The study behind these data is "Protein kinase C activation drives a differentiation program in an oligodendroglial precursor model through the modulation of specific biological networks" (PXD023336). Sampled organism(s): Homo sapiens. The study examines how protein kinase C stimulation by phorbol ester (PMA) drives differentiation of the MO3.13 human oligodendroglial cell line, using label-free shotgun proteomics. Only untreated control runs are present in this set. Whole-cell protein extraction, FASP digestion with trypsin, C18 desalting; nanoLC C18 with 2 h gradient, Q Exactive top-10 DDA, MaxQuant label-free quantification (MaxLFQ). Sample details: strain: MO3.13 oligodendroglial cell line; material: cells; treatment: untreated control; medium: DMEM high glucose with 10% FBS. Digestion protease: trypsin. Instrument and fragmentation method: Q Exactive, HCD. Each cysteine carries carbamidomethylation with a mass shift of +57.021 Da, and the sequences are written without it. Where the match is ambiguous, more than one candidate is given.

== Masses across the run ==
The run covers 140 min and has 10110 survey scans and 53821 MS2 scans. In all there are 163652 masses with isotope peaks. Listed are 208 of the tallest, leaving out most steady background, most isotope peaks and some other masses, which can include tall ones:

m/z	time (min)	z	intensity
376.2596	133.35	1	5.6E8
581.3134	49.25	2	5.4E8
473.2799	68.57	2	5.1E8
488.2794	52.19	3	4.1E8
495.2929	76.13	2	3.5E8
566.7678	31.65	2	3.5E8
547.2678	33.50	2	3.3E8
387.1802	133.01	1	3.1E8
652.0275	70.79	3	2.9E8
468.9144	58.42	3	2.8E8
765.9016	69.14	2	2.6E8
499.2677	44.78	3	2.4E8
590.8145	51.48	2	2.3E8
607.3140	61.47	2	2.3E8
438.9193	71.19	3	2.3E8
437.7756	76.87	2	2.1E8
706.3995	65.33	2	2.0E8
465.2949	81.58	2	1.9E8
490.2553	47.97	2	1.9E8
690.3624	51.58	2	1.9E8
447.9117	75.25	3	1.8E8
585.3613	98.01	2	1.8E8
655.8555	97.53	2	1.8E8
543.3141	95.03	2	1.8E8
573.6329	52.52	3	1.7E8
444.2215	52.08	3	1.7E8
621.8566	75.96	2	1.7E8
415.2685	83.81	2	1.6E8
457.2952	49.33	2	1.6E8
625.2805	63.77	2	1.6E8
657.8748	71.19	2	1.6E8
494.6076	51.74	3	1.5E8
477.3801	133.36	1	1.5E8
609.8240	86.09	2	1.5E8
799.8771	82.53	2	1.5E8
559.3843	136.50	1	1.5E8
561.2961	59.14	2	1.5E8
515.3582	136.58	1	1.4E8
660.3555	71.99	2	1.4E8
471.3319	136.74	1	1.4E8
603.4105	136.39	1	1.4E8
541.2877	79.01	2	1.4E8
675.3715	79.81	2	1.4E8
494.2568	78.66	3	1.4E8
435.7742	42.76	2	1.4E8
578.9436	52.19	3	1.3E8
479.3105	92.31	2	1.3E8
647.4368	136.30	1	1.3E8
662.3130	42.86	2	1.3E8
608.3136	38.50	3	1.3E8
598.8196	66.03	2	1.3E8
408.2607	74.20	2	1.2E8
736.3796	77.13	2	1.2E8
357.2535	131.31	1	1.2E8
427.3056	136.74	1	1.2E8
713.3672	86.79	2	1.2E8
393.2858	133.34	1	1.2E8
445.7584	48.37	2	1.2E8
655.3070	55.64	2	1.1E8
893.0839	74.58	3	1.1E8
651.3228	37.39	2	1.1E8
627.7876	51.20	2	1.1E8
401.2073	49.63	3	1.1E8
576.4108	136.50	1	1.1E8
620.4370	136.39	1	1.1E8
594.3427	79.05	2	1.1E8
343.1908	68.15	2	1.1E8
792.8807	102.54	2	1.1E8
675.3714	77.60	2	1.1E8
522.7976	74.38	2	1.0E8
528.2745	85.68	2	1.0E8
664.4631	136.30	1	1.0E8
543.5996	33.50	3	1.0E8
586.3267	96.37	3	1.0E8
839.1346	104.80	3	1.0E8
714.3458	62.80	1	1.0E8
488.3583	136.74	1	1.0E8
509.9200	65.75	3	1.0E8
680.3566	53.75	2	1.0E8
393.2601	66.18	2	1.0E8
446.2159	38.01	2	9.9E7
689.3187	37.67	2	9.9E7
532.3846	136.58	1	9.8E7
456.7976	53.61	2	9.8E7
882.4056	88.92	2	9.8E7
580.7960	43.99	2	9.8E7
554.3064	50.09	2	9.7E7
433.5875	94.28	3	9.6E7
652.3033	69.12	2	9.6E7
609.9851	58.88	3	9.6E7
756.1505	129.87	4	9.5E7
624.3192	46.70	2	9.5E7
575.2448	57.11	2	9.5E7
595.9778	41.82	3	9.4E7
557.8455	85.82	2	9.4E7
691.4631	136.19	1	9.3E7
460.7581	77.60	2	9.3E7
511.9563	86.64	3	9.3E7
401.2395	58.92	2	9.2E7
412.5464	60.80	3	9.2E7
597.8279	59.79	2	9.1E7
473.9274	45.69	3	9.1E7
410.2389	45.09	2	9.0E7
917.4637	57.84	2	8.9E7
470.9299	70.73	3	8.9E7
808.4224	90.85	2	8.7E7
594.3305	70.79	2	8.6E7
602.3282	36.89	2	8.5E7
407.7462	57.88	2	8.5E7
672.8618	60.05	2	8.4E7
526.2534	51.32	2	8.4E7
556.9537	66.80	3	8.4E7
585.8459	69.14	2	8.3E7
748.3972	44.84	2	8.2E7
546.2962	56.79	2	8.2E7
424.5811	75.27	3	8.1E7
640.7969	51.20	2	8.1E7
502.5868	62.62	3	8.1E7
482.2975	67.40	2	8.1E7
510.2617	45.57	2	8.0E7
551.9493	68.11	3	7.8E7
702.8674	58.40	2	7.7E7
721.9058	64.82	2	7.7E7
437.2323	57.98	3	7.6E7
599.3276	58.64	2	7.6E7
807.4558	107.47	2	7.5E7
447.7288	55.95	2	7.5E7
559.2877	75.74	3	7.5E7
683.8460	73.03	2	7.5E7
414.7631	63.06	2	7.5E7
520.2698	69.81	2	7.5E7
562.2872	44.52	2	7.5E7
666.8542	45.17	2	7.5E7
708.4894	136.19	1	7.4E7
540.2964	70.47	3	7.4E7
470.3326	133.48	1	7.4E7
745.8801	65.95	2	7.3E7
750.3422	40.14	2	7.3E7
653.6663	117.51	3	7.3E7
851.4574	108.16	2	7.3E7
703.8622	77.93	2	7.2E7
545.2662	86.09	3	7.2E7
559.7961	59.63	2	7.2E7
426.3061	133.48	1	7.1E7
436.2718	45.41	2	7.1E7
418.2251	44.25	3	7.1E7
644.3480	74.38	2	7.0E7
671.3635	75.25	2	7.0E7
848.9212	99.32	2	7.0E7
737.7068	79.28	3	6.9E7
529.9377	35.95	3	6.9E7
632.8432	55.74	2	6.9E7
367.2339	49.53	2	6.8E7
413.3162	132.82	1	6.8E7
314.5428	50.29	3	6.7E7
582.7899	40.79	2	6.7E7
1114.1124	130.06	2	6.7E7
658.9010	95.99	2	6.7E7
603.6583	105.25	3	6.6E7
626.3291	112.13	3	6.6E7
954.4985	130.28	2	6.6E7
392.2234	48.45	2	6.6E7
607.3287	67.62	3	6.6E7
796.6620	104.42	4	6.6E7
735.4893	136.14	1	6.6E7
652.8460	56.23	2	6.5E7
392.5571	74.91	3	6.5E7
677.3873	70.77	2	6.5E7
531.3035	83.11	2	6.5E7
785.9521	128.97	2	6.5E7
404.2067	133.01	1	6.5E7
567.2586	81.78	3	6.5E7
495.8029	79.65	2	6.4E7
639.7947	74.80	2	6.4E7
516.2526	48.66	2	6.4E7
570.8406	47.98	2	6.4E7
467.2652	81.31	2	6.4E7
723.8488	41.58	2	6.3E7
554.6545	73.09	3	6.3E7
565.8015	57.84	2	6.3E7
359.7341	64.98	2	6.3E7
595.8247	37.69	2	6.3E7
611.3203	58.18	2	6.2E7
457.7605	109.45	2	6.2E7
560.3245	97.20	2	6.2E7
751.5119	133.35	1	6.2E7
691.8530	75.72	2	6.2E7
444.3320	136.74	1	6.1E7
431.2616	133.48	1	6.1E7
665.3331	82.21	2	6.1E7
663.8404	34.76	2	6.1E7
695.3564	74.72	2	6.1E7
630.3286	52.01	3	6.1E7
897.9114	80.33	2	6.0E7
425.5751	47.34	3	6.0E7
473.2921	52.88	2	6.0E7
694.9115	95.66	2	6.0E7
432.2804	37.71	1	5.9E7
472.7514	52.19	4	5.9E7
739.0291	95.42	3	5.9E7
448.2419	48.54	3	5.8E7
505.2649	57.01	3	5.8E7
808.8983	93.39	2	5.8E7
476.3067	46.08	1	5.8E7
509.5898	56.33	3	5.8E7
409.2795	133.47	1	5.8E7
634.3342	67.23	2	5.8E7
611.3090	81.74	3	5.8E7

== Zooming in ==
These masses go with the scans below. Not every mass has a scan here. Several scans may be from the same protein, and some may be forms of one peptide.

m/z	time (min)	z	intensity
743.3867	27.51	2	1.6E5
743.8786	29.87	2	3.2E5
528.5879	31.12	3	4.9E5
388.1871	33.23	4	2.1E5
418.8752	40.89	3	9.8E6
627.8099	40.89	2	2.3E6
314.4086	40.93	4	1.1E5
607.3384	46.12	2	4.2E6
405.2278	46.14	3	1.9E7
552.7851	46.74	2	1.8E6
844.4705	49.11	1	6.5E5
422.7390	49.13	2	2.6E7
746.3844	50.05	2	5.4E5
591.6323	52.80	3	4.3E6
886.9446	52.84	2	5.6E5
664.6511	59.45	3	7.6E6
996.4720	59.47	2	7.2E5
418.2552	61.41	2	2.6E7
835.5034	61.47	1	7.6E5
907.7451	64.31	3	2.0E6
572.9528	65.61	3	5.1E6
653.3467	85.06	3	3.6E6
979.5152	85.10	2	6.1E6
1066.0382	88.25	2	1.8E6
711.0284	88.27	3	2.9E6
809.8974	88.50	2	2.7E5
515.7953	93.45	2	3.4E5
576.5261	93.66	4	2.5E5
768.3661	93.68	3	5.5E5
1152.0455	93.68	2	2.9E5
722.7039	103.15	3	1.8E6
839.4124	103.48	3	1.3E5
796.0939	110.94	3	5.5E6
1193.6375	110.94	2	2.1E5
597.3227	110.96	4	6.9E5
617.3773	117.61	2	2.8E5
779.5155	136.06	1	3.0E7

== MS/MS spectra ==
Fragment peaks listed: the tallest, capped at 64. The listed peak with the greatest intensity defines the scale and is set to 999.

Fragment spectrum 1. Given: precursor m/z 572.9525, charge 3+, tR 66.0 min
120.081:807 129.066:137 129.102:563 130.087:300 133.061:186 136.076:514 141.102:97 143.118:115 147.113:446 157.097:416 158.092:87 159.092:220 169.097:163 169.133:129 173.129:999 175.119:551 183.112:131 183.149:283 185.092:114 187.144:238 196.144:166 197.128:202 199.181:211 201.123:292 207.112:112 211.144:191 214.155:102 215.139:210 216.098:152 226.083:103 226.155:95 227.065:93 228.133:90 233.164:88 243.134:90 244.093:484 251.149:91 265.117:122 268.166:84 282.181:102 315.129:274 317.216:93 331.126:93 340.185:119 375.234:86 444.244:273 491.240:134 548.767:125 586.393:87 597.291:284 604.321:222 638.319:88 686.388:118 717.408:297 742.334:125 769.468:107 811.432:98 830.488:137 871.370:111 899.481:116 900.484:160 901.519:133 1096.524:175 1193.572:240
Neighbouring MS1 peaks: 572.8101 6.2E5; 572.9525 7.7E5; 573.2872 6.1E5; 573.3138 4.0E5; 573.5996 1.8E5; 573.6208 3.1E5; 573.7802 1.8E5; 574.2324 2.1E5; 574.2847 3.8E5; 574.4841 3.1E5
Suggested sequence: SPPLEPPKESMWYR
Assignment confidence: good
Source protein: Paraneoplastic antigen-like protein 5 (PNMA5, Q96PV4)
Peak labels:
immonium Y 136.076
a2 157.097
y1-NH3 158.092
immonium W 159.092
y1 175.119
b2 185.092
PLE internal 340.185
y8^2 548.767
y5 742.334
y6 871.370
y8 1096.524

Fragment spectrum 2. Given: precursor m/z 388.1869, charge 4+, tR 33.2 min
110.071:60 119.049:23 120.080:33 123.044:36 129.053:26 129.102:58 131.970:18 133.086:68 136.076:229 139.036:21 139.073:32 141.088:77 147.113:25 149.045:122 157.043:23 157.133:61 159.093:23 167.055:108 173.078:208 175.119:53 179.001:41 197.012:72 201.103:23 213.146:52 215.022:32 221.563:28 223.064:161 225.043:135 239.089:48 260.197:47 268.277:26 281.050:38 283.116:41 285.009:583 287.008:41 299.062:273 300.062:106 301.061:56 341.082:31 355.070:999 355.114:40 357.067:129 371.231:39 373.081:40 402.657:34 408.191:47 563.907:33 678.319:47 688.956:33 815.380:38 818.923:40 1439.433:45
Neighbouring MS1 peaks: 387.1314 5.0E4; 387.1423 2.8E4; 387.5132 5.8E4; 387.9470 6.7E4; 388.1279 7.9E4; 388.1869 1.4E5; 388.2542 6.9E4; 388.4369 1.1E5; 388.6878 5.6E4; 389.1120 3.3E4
Suggested sequence: ALYNCIHEDMKR
Assignment confidence: good
Source protein: Sacsin (SACS, Q9NZJ4)
Peak labels:
immonium H 110.071
immonium Y 136.076
a2 157.133
y1 175.119
y6^2 408.191
y5 678.319
y6 815.380

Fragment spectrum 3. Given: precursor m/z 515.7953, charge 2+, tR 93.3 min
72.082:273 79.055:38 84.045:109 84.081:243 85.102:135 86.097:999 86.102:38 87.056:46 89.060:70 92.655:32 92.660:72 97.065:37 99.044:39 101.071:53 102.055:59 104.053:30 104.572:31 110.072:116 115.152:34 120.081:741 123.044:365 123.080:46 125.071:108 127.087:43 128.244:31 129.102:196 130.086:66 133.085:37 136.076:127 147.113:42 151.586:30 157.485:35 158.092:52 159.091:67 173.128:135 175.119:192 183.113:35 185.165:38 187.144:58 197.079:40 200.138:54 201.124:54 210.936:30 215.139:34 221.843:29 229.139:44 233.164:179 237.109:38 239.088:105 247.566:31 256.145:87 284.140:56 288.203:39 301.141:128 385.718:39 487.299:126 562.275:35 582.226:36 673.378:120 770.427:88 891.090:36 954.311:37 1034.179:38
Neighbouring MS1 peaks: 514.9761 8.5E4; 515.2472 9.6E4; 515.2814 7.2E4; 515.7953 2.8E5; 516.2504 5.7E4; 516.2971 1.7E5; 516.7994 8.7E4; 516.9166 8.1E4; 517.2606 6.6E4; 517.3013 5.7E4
Suggested sequence: LFPWAQIR
Assignment confidence: firm
Source protein: Leucyl-cystinyl aminopeptidase (LNPEP, Q9UIQ6)
Peak labels:
immonium Q-NH3 84.045
immonium L/I 86.097
immonium Q 101.071
immonium F 120.081
y1-NH3 158.092
immonium W 159.091
y1 175.119
a2 233.164
PW-CO internal 256.145
PW internal 284.140
y2 288.203
y6^2 385.718
y4 487.299
y5 673.378
y6 770.427

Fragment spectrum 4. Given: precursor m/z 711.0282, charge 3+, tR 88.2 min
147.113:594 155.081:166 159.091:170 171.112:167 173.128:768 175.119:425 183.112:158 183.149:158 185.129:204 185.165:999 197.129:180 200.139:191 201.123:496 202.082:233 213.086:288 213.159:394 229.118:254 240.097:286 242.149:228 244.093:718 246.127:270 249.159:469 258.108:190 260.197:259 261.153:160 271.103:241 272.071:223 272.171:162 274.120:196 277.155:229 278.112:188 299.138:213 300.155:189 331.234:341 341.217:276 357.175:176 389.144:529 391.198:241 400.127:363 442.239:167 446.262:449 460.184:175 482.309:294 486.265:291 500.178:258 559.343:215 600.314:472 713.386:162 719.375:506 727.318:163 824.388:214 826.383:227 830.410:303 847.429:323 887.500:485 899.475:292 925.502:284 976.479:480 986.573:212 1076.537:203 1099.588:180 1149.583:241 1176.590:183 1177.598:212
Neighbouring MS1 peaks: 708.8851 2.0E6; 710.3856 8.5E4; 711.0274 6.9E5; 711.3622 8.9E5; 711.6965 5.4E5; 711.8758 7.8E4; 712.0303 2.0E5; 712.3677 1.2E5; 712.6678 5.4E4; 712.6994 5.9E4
Suggested sequence: VLQANNDSITVEQCLDALK
Assignment confidence: firm
Source protein: Paraneoplastic antigen-like protein 5 (PNMA5, Q96PV4)
Peak labels:
y1 147.113
a2 185.165
b2 213.159
y2 260.197
LDA internal 300.155
y3 331.234
b3 341.217
VEQ internal 357.175
y4 446.262
CLDA internal 460.184
y5 559.343
y6 719.375
b8-H2O 824.388
y7-NH3 830.410
y7 847.429
y8 976.479
y10 1176.590
y10 13C 1177.598

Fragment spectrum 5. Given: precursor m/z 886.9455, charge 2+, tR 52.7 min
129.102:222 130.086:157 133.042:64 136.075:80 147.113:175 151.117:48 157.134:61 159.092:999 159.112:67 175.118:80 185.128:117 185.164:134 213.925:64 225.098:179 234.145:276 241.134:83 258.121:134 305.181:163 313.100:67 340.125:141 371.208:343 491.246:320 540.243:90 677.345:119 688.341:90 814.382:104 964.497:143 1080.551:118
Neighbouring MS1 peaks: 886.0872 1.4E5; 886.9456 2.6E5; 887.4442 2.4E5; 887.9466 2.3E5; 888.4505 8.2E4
Suggested sequence: LAWVSHDSTVSVADASK
Assignment confidence: firm
Source protein: Actin-related protein 2/3 complex subunit 1A (ARPC1A, Q92747)
Peak labels:
y1-H2O 129.102
y1-NH3 130.086
y1 147.113
a2 157.134
immonium W 159.092
b2 185.128
SH internal 225.098
y2 234.145
AW internal 258.121
y3 305.181
SHD internal 340.125
b3 371.208
y5 491.246
y7 677.345
y10 964.497

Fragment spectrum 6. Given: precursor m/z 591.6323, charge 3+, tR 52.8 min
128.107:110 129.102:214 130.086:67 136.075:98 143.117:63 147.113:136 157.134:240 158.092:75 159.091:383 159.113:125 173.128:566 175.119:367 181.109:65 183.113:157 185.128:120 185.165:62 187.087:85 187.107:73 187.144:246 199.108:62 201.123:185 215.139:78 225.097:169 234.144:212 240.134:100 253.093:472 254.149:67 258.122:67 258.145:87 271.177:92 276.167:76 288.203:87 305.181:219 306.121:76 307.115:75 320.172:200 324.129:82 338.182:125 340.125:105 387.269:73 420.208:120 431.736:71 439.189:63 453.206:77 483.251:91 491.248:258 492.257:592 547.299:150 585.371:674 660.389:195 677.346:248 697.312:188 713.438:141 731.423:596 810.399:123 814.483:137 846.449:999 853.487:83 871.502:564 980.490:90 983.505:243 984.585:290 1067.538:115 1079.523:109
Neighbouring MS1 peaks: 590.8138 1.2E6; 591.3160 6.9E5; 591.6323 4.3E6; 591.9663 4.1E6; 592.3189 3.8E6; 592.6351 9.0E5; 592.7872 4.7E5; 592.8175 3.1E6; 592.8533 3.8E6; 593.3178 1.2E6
Same neutral mass as scan 5, at another charge and at about the same time. Shared peaks include scan 5's b2, y1, y2, y3, y5 and y7.
Suggested sequence: LAWVSHDSTVSVADASK
Assignment confidence: firm
Source protein: Actin-related protein 2/3 complex subunit 1A (ARPC1A, Q92747)
Peak labels:
y1-H2O 129.102
y1-NH3 130.086
y1 147.113
a2 157.134
immonium W 159.091
b2 185.128
y2 234.144
y3 305.181
y4 420.208
y5 491.248
y7 677.346
y11 1079.523
Another precursor seems to contribute: ISGLIYEETR [z=2] - y1 175.119, b2 201.123, b3 258.145, y2 276.167, y5 697.312, y6 810.399, y9 1067.538

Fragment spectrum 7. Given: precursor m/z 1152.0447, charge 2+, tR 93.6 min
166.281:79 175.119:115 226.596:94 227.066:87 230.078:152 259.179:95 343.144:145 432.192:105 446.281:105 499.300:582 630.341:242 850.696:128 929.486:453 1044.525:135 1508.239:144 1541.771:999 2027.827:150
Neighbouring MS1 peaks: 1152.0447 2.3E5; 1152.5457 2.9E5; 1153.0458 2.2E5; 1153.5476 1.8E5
Suggested sequence: ALGCCSLPAESLDAEVMPQVR
Assignment confidence: good
Source protein: Paraneoplastic antigen-like protein 5 (PNMA5, Q96PV4)
Peak labels:
y1 175.119
y4 499.300
y5 630.341
y8 929.486
y9 1044.525
y14 1541.771

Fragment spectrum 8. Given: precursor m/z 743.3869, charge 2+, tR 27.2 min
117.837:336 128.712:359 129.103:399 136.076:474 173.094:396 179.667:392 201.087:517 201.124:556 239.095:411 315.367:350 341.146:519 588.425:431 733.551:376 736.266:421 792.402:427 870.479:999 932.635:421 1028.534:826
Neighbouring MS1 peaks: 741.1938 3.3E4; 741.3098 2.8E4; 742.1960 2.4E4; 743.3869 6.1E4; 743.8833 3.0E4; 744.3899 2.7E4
Suggested sequence: AEASVSAPQATVQAR
Assignment confidence: tentative
Source protein: Paraneoplastic antigen-like protein 5 (PNMA5, Q96PV4), if the peptide is right
Peak labels:
a2 173.094
b2 201.087
b4-H2O 341.146
y8 870.479
y10 1028.534

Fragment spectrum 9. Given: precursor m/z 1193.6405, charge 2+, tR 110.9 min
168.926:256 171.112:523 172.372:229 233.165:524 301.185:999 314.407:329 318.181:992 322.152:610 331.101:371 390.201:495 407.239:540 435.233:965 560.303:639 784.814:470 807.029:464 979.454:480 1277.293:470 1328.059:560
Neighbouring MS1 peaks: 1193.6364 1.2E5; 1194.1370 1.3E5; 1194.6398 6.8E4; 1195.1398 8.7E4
Suggested sequence: AVFIELADTVNYTTLPSHIPGK
Assignment confidence: tentative
Source protein: Paraneoplastic antigen-like protein 5 (PNMA5, Q96PV4), if the peptide is right
Peak labels:
b2 171.112
y3 301.185
b3 318.181
PSH internal 322.152
FIE internal 390.201
LPSH internal 435.233
b5 560.303

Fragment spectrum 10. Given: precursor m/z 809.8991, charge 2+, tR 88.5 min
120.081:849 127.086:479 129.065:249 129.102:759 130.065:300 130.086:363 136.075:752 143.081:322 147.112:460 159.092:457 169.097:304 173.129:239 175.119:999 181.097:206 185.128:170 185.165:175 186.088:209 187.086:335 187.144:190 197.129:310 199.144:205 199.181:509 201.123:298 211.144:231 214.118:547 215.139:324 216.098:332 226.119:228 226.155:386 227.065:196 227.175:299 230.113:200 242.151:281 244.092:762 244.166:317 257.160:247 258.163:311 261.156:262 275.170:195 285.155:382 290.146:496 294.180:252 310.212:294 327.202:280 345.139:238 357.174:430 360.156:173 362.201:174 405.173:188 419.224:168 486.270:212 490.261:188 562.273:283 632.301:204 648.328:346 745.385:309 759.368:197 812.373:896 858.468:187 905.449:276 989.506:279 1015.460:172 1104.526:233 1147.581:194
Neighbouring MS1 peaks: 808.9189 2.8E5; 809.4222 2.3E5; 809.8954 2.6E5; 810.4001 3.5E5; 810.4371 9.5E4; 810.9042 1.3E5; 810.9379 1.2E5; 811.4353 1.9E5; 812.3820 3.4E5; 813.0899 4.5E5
Suggested sequence: VWTQDMILQVDDR
Assignment confidence: firm
Source protein: Epidermal growth factor receptor kinase substrate 8 (EPS8, Q12929)
Peak labels:
immonium W 159.092
y1 175.119
a2 258.163
y2 290.146
y3 405.173
y5 632.301
y6 745.385
y7 858.468
y8 989.506
y9 1104.526

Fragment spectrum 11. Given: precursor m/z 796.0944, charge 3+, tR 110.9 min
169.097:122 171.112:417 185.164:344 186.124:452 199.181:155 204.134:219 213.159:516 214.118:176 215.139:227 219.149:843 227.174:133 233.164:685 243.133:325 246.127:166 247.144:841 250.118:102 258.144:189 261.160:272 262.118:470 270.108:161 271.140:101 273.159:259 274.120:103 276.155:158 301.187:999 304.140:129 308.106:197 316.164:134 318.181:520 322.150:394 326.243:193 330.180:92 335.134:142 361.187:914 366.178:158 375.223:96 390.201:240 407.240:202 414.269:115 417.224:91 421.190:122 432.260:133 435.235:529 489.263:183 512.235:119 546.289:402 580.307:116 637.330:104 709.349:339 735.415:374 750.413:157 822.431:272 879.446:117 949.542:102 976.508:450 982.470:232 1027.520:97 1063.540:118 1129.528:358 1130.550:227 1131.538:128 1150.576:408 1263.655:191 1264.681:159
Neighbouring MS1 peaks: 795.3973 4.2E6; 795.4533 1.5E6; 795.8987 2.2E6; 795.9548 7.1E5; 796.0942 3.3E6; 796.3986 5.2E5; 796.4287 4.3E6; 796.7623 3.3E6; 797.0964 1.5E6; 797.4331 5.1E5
Suggested sequence: AVFIELADTVNYTTLPSHIPGK
Assignment confidence: good
Source protein: Paraneoplastic antigen-like protein 5 (PNMA5, Q96PV4)
Peak labels:
b2 171.112
y2-H2O 186.124
y2 204.134
y3 301.187
b3 318.181
y4 414.269
y7 735.415
y9 949.542
Another precursor seems to contribute: VFNVFCLYGNVEK [z=2] - b2 247.144, y2 276.155, b3 361.187, y3 375.223, y4 489.263, y5 546.289, y6 709.349, y7 822.431, y8 982.470, y9 1129.528

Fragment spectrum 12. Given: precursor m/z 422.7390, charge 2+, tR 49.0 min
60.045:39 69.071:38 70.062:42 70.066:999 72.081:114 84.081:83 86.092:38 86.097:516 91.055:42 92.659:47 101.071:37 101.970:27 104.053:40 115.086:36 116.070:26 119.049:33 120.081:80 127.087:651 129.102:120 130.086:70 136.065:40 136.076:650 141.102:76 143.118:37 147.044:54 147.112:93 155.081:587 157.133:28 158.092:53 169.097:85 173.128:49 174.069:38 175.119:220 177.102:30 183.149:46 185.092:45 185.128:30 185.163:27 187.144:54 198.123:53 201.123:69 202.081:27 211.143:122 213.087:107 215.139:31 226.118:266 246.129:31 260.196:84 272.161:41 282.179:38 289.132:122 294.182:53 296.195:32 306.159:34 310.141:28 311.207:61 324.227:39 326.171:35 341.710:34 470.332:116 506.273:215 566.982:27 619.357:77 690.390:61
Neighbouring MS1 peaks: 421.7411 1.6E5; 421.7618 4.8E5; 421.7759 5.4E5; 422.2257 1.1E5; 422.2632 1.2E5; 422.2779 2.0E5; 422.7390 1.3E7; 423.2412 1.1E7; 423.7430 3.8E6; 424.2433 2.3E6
Suggested sequence: GPALSIMR
Assignment confidence: firm
Source protein: Paraneoplastic antigen-like protein 5 (PNMA5, Q96PV4)
Peak labels:
immonium S 60.045
immonium P 70.066
immonium L/I 86.097
immonium M 104.053
a2 127.087
PA-CO internal 141.102
b2 155.081
AL-CO internal 157.133
y1-NH3 158.092
PA internal 169.097
LS-CO internal 173.128
y1 175.119
AL internal 185.128
a3 198.123
LS internal 201.123
b3 226.118
ALS internal 272.161
PAL internal 282.179
y2-NH3 289.132
y2 306.159
y4 506.273
y5 619.357
y6 690.390

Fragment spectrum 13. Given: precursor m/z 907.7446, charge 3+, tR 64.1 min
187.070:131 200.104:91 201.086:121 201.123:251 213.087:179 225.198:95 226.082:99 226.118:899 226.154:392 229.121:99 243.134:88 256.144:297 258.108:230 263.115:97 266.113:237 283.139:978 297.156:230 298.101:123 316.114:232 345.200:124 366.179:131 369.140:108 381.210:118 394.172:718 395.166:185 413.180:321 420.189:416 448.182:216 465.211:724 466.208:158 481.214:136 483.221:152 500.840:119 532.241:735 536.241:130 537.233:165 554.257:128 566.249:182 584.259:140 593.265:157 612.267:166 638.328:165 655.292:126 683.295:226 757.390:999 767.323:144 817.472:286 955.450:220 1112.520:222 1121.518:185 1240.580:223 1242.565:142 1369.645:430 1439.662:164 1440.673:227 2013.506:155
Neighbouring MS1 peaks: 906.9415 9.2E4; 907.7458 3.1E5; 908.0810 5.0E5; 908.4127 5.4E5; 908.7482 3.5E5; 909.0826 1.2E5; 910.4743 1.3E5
Suggested sequence: EGPQAAGEELGNEAGAGAMSHPKPWET
Assignment confidence: good
Source protein: Paraneoplastic antigen-like protein 5 (PNMA5, Q96PV4)
Peak labels:
b2 187.070
AAG internal 200.104
AGE internal 258.108
b3-H2O 266.113
GPQ internal 283.139
PQA internal 297.156
GEE internal 316.114
b4-H2O 394.172
PWE internal 413.180
b5-H2O 465.211
b5 483.221
y4 532.241
b6-H2O 536.241
b6-NH3 537.233
b6 554.257
b7-H2O 593.265
PKPWE internal 638.328
y6 757.390
y9 1112.520
y11 1240.580
y14 1439.662
y14 13C 1440.673

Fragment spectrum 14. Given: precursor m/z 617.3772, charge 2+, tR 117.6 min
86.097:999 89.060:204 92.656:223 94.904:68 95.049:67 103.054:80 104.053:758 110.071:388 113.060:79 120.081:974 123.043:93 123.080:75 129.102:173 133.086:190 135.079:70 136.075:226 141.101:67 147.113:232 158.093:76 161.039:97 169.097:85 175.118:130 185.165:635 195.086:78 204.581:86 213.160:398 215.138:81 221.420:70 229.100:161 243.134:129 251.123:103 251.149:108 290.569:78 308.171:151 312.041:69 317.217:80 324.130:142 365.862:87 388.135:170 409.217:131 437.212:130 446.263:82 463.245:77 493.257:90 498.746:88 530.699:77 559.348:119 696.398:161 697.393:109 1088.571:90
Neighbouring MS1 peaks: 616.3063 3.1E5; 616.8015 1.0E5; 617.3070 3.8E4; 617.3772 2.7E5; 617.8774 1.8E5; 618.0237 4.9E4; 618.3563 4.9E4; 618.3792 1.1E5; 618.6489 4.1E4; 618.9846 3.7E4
Suggested sequence: LVLSYVLEGLK
Assignment confidence: firm
Source protein: Erythroid differentiation-related factor 1 (EDRF1, Q3B7T1)
Peak labels:
immonium L/I 86.097
y1-H2O 129.102
immonium Y 136.075
y1 147.113
a2 185.165
b2 213.160
y3 317.217
y4 446.263
y5 559.348

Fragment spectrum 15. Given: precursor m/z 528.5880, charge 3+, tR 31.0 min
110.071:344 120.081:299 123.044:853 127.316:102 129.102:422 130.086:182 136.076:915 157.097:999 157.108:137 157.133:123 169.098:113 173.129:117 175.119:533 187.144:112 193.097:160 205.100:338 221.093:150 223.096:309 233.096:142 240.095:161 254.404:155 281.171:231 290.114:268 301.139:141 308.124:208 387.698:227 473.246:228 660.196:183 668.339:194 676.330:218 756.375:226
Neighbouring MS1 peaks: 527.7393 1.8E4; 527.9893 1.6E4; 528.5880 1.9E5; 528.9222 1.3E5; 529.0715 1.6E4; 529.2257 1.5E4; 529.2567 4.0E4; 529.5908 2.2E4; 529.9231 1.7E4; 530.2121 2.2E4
Suggested sequence: TMGYSVTAPEDTRR
Assignment confidence: good
Source protein: Phosphomannomutase 2 (PMM2, O15305)
Peak labels:
immonium Y 136.076
y1-H2O 157.108
y1 175.119
a2 205.100
b2 233.096
b3 290.114
GYS internal 308.124
y8^2 473.246
y5 676.330
y6-NH3 756.375

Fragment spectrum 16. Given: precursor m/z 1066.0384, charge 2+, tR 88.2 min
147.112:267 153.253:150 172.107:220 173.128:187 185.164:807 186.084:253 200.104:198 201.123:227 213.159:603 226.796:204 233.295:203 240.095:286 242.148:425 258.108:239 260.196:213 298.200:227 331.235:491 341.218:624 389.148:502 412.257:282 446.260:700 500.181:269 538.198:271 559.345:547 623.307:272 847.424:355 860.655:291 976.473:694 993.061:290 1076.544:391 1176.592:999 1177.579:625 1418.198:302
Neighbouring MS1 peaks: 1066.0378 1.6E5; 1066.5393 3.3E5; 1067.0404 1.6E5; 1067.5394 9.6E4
Same neutral mass as scan 4, at another charge and at about the same time. The peaks in common include that scan's y1, y2, y3, y4, y5, y7, y8 and y10.
Suggested sequence: VLQANNDSITVEQCLDALK
Assignment confidence: firm
Source protein: Paraneoplastic antigen-like protein 5 (PNMA5, Q96PV4)
Peak labels:
y1 147.112
QA-CO internal 172.107
SI-CO internal 173.128
a2 185.164
QA internal 200.104
SI internal 201.123
b2 213.159
EQ-H2O internal 240.095
LQ internal 242.148
EQ internal 258.108
y2 260.196
y3 331.235
b3 341.218
CLD internal 389.148
b4 412.257
y4 446.260
y5 559.345
b6-NH3 623.307
y7 847.424
y8 976.473
y10 1176.592

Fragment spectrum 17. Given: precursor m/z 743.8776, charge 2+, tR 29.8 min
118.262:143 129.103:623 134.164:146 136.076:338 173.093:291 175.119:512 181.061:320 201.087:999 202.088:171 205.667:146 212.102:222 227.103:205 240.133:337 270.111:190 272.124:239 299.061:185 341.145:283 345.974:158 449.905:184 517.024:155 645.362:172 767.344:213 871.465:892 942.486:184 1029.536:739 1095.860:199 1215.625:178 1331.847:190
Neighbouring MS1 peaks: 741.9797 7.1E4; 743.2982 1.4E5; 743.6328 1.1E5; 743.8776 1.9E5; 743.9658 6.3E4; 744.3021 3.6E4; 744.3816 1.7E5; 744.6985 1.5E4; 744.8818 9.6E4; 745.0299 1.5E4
Suggested sequence: AEASVSAPQ(deam)ATVQAR
Assignment confidence: good
Competing matches: AEASVSAPQATVQ(deam)AR - speculative
Source protein: Paraneoplastic antigen-like protein 5 (PNMA5, Q96PV4)
Peak labels for the first candidate:
a2 173.093
y1 175.119
b2 201.087
PQ(deam) internal 227.103
b3 272.124
b4-H2O 341.145
y6 645.362
y8 871.465
y9 942.486
y10 1029.536
y12 1215.625

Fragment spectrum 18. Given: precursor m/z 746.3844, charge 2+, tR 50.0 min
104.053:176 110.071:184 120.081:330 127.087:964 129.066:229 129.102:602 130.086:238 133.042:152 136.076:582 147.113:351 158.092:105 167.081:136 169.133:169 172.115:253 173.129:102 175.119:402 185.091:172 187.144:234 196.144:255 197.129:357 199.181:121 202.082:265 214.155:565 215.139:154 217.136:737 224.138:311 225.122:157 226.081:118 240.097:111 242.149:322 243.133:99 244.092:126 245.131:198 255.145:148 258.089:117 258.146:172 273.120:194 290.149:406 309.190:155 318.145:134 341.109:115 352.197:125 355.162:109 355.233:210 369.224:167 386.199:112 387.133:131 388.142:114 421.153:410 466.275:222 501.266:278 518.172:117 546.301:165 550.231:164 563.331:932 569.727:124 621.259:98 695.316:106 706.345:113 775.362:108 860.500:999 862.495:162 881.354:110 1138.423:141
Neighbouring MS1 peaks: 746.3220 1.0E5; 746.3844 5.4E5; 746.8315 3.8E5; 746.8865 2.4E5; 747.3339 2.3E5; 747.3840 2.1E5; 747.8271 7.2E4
Suggested sequence: MISNADPSIPPPPR
Assignment confidence: good
Source protein: Epidermal growth factor receptor kinase substrate 8 (EPS8, Q12929)
Peak labels:
immonium M 104.053
y1-NH3 158.092
y1 175.119
a2 217.136
b2 245.131
y2-NH3 255.145
SNA internal 273.120
y3-NH3 352.197
y3 369.224
y4 466.275
y5-NH3 546.301
y5 563.331
y8 860.500

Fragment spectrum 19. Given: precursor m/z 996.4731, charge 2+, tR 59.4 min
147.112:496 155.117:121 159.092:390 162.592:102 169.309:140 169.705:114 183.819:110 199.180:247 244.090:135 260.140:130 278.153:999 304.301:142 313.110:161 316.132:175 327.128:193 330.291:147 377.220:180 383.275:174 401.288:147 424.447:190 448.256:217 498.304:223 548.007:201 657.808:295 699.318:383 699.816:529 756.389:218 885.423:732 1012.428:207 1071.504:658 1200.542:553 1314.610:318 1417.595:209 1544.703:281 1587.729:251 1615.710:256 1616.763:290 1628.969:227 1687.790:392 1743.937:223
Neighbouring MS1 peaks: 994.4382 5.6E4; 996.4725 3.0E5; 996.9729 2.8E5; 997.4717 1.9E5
Suggested sequence: LIRDEEEWENTEAVMK
Assignment confidence: firm
Source protein: Paraneoplastic antigen-like protein 5 (PNMA5, Q96PV4)
Peak labels:
y1 147.112
immonium W 159.092
a2 199.180
EN internal 244.090
y2-H2O 260.140
y2 278.153
y3 377.220
b3 383.275
y4 448.256
b4 498.304
b10^2 657.808
b11-H2O^2 699.318
b11-NH3^2 699.816
b6 756.389
b7 885.423
b8 1071.504
b9 1200.542
b10 1314.610
b12 1544.703
a13 1587.729
b13 1615.710

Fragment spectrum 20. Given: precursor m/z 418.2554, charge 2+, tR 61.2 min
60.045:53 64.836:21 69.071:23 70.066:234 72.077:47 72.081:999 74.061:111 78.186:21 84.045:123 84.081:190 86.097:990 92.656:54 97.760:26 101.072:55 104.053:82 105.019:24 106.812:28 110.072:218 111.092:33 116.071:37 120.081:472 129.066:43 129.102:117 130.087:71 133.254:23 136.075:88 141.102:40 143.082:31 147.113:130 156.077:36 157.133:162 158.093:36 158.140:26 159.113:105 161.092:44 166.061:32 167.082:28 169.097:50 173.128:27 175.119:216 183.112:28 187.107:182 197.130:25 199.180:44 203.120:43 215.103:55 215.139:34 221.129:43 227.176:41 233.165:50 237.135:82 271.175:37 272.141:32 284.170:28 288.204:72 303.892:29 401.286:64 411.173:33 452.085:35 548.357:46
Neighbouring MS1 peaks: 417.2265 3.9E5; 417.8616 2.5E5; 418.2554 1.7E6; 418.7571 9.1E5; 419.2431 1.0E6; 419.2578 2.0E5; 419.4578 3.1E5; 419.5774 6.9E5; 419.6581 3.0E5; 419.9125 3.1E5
Suggested sequence: VSTFLLR
Assignment confidence: firm
Source protein: Paraneoplastic antigen-like protein 5 (PNMA5, Q96PV4)
Peak labels:
immonium S 60.045
immonium V 72.081
immonium T 74.061
immonium L/I 86.097
immonium F 120.081
y1-NH3 158.093
a2 159.113
b2-H2O 169.097
y1 175.119
b2 187.107
LL-CO internal 199.180
LL internal 227.176
y2-NH3 271.175
y2 288.204
y3 401.286
y4 548.357

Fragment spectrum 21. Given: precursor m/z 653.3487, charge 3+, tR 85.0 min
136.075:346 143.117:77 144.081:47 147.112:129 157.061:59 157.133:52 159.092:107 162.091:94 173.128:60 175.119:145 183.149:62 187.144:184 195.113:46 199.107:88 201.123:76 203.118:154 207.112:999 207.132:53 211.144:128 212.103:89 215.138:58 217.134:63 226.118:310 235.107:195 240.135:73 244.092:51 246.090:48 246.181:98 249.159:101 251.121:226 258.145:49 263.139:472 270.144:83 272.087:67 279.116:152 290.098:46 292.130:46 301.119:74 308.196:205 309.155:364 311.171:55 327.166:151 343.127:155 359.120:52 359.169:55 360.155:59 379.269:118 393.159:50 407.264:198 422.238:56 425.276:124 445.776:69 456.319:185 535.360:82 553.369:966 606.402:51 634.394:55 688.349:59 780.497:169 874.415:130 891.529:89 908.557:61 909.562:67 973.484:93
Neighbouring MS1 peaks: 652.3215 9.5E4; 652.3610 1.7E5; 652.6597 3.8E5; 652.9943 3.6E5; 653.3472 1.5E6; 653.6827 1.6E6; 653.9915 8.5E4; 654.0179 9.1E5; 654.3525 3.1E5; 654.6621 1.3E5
Suggested sequence: SFSDSSPQTIQGGLPPLVK
Assignment confidence: good
Source protein: Paraneoplastic antigen-like protein 5 (PNMA5, Q96PV4)
Peak labels:
y1 147.112
a2 207.112
b2 235.107
y2 246.181
SDS-H2O internal 272.087
SDS internal 290.098
LPP internal 308.196
PQT-H2O internal 309.155
PQT internal 327.166
PPLV internal 407.264
y4 456.319
y5 553.369
y8 780.497
y9-NH3 891.529
y9 908.557
y9 13C 909.562

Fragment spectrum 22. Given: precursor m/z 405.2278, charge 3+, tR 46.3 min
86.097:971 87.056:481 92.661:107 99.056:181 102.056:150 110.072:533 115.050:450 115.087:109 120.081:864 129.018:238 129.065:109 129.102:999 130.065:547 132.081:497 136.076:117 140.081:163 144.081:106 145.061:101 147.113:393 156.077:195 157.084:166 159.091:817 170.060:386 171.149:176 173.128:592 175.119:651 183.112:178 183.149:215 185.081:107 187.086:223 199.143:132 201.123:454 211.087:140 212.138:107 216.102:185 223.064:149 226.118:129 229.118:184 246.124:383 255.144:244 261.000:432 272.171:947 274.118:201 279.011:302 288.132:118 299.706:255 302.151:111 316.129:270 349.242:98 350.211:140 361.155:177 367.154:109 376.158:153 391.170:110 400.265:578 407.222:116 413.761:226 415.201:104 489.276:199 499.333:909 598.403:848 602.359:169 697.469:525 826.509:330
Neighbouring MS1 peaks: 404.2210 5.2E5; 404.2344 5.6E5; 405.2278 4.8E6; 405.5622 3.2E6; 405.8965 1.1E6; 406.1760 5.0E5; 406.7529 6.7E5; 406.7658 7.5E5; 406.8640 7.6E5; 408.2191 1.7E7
Suggested sequence: GGSWEVVVKPR
Assignment confidence: firm
Source protein: Paraneoplastic antigen-like protein 5 (PNMA5, Q96PV4)
Peak labels:
a2 87.056
immonium E 102.056
b2 115.050
immonium W 159.091
y1 175.119
y2-NH3 255.144
y2 272.171
y5^2 299.706
y6^2 349.242
y3 400.265
y7^2 413.761
y4 499.333
y5 598.403
y6 697.469
y7 826.509

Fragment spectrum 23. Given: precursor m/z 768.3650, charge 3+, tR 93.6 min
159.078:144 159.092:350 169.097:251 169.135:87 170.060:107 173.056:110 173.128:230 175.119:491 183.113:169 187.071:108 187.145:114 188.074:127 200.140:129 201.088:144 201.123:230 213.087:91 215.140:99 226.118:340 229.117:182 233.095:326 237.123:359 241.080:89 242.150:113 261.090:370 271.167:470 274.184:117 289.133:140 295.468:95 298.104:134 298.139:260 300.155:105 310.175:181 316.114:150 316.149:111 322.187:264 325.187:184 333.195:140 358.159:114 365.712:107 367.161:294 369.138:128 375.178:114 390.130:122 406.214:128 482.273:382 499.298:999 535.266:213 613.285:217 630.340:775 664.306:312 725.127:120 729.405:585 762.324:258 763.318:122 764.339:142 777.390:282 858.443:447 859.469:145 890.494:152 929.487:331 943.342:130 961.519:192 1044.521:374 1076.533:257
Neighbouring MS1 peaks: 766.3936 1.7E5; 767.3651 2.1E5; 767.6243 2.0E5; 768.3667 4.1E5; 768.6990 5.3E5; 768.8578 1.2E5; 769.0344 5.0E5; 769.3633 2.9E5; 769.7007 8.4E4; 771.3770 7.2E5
The same neutral mass as scan 7, in a different charge state and at about the same time. Shared peaks include that scan's y1, y4, y5, y8 and y9.
Suggested sequence: ALGCCSLPAESLDAEVMPQVR
Assignment confidence: firm
Source protein: Paraneoplastic antigen-like protein 5 (PNMA5, Q96PV4)
Peak labels:
y1 175.119
b3 242.150
y2 274.184
DAE-H2O internal 298.104
PAE internal 298.139
LDA internal 300.155
DAE internal 316.114
SLD internal 316.149
PQV internal 325.187
y4-NH3 482.273
y4 499.298
PAESLD internal 613.285
y5 630.340
y6 729.405
b7 762.324
y7 858.443
y8 929.487
y9 1044.521

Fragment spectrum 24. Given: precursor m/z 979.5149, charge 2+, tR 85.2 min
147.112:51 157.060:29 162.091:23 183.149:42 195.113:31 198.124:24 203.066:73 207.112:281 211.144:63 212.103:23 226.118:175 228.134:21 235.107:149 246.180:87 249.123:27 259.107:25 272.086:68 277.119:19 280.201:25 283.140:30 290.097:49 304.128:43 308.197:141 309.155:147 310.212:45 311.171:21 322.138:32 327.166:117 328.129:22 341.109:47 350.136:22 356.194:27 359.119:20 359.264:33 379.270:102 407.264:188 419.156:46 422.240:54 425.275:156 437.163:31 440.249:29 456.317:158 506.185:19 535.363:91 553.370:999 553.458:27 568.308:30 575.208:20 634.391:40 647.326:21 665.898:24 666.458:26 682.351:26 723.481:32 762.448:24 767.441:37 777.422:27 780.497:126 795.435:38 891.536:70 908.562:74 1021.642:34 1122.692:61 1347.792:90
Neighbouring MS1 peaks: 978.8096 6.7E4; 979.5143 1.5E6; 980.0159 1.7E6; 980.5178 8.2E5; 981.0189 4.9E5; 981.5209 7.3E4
The same neutral mass as scan 21, at another charge and at about the same time. Recurring here: that scan's b2, y1, y2, y4, y5, y8 and y9.
Suggested sequence: SFSDSSPQTIQGGLPPLVK
Assignment confidence: firm
Source protein: Paraneoplastic antigen-like protein 5 (PNMA5, Q96PV4)
Peak labels:
y1 147.112
LP-CO internal 183.149
PP internal 195.113
PQ-CO internal 198.124
SD internal 203.066
a2 207.112
LP internal 211.144
PQ internal 226.118
GGL internal 228.134
b2 235.107
y2 246.180
SDS-H2O internal 272.086
SDS internal 290.097
b3-H2O 304.128
LPP internal 308.197
PQT-H2O internal 309.155
PLV internal 310.212
b3 322.138
PQT internal 327.166
FSD internal 350.136
IQGG internal 356.194
y3 359.264
PPLV internal 407.264
b4-H2O 419.156
b4 437.163
PQTI internal 440.249
y4 456.317
b5-H2O 506.185
y5 553.370
PQTIQ internal 568.308
y13-NH3^2 665.898
y6 666.458
y7 723.481
y8 780.497
y9-NH3 891.536
y9 908.562
y10 1021.642
y11 1122.692
y13 1347.792

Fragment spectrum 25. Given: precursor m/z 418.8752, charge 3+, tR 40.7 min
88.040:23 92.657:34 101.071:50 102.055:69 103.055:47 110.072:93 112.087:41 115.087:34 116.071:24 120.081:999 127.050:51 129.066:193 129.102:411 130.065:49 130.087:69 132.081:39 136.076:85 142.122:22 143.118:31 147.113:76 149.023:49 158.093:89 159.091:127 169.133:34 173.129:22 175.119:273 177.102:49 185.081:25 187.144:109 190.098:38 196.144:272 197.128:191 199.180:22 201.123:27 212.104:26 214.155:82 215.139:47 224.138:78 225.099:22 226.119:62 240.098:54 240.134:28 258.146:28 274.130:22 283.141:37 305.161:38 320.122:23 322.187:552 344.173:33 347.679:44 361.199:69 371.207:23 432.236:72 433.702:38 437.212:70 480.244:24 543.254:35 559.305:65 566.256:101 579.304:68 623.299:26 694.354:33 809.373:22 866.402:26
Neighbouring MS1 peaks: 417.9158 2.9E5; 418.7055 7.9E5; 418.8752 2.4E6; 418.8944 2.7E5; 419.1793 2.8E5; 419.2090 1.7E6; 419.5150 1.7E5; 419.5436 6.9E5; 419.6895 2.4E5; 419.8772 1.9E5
Suggested sequence: QIFGDKEDFR
Assignment confidence: firm
Source protein: Paraneoplastic antigen-like protein 5 (PNMA5, Q96PV4)
Peak labels:
immonium D 88.040
a1 101.071
immonium E 102.055
immonium R-NH3 112.087
immonium F 120.081
y1-NH3 158.093
y1 175.119
a2 214.155
b2-H2O 224.138
KE-H2O internal 240.134
KE internal 258.146
y2-NH3 305.161
FGD internal 320.122
y2 322.187
y5^2 347.679
b3-H2O 371.207
y7^2 433.702
y3 437.212
b5-H2O 543.254
y4 566.256
y5 694.354
y6 809.373
y7 866.402

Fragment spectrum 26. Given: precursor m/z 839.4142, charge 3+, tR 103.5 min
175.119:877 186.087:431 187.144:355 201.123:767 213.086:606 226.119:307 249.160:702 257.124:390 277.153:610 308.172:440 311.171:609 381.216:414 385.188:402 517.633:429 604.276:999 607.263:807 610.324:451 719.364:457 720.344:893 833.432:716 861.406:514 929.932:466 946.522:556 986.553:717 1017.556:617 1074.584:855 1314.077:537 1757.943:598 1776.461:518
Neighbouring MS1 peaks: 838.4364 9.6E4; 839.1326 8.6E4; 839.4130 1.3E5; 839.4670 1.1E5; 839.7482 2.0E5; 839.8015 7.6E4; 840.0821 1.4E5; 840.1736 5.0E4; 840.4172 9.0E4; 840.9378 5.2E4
Suggested sequence: GIHNFESIEDATNAALLLCNTGR
Assignment confidence: good
Source protein: Erythroid differentiation-related factor 1 (EDRF1, Q3B7T1)
Peak labels:
y1 175.119
NAA internal 257.124
b3 308.172
y5 607.263
y6 720.344
y7 833.432
y8 946.522
y9 1017.556

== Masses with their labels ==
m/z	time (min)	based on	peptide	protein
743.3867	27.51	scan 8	AEASVSAPQATVQAR (uncertain)	PNMA5, if the peptide is right
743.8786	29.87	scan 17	AEASVSAPQ(deam)ATVQAR (site uncertain)	PNMA5
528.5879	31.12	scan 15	TMGYSVTAPEDTRR	PMM2
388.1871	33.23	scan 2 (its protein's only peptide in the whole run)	ALYNCIHEDMKR	SACS (rests on one peptide)
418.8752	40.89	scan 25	QIFGDKEDFR	PNMA5
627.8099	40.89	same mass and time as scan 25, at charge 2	QIFGDKEDFR	PNMA5
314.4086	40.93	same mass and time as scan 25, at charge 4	QIFGDKEDFR	PNMA5
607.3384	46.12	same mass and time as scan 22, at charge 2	GGSWEVVVKPR	PNMA5
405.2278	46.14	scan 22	GGSWEVVVKPR	PNMA5
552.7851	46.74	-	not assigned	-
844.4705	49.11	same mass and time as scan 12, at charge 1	GPALSIMR	PNMA5
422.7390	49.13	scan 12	GPALSIMR	PNMA5
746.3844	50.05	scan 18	MISNADPSIPPPPR	EPS8
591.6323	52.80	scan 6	LAWVSHDSTVSVADASK	ARPC1A
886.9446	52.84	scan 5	LAWVSHDSTVSVADASK	ARPC1A
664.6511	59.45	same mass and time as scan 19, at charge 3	LIRDEEEWENTEAVMK	PNMA5
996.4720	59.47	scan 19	LIRDEEEWENTEAVMK	PNMA5
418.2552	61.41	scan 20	VSTFLLR	PNMA5
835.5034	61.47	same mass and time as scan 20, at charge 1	VSTFLLR	PNMA5
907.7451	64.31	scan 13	EGPQAAGEELGNEAGAGAMSHPKPWET	PNMA5
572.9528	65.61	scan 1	SPPLEPPKESMWYR	PNMA5
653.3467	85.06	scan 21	SFSDSSPQTIQGGLPPLVK	PNMA5
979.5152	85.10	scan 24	SFSDSSPQTIQGGLPPLVK	PNMA5
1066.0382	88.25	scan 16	VLQANNDSITVEQCLDALK	PNMA5
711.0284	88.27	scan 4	VLQANNDSITVEQCLDALK	PNMA5
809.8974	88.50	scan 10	VWTQDMILQVDDR	EPS8
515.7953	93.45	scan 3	LFPWAQIR	LNPEP
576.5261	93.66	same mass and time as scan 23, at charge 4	ALGCCSLPAESLDAEVMPQVR	PNMA5
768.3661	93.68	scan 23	ALGCCSLPAESLDAEVMPQVR	PNMA5
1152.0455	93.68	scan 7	ALGCCSLPAESLDAEVMPQVR	PNMA5
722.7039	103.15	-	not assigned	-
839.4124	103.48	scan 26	GIHNFESIEDATNAALLLCNTGR	EDRF1
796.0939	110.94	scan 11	AVFIELADTVNYTTLPSHIPGK	PNMA5
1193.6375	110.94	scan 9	AVFIELADTVNYTTLPSHIPGK (uncertain)	PNMA5, if the peptide is right
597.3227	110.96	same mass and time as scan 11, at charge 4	AVFIELADTVNYTTLPSHIPGK	PNMA5
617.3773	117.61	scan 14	LVLSYVLEGLK	EDRF1
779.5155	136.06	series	likely a PEG-type polymer or detergent, in a series 44.026 Da apart in neutral mass	-

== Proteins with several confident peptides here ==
- Scans 1, 4, 7, 11, 12, 13, 16, 17, 19, 20, 21, 22, 23, 24 and 25: 12 peptides of Paraneoplastic antigen-like protein 5 (PNMA5, Q96PV4). These scans cover residues 64-96, 123-157, 206-242, 259-265, 324-339, 358-391 and 422-448 of its 448 residues. Scans 8 and 9 may belong here too.
- Scans 10 and 18: 2 peptides of Epidermal growth factor receptor kinase substrate 8 (EPS8, Q12929). These scans cover residues 100-112 and 201-214 of its 822 residues.
- Scans 14 and 26: 2 peptides of Erythroid differentiation-related factor 1 (EDRF1, Q3B7T1). These scans cover residues 603-613 and 886-908 of its 1238 residues.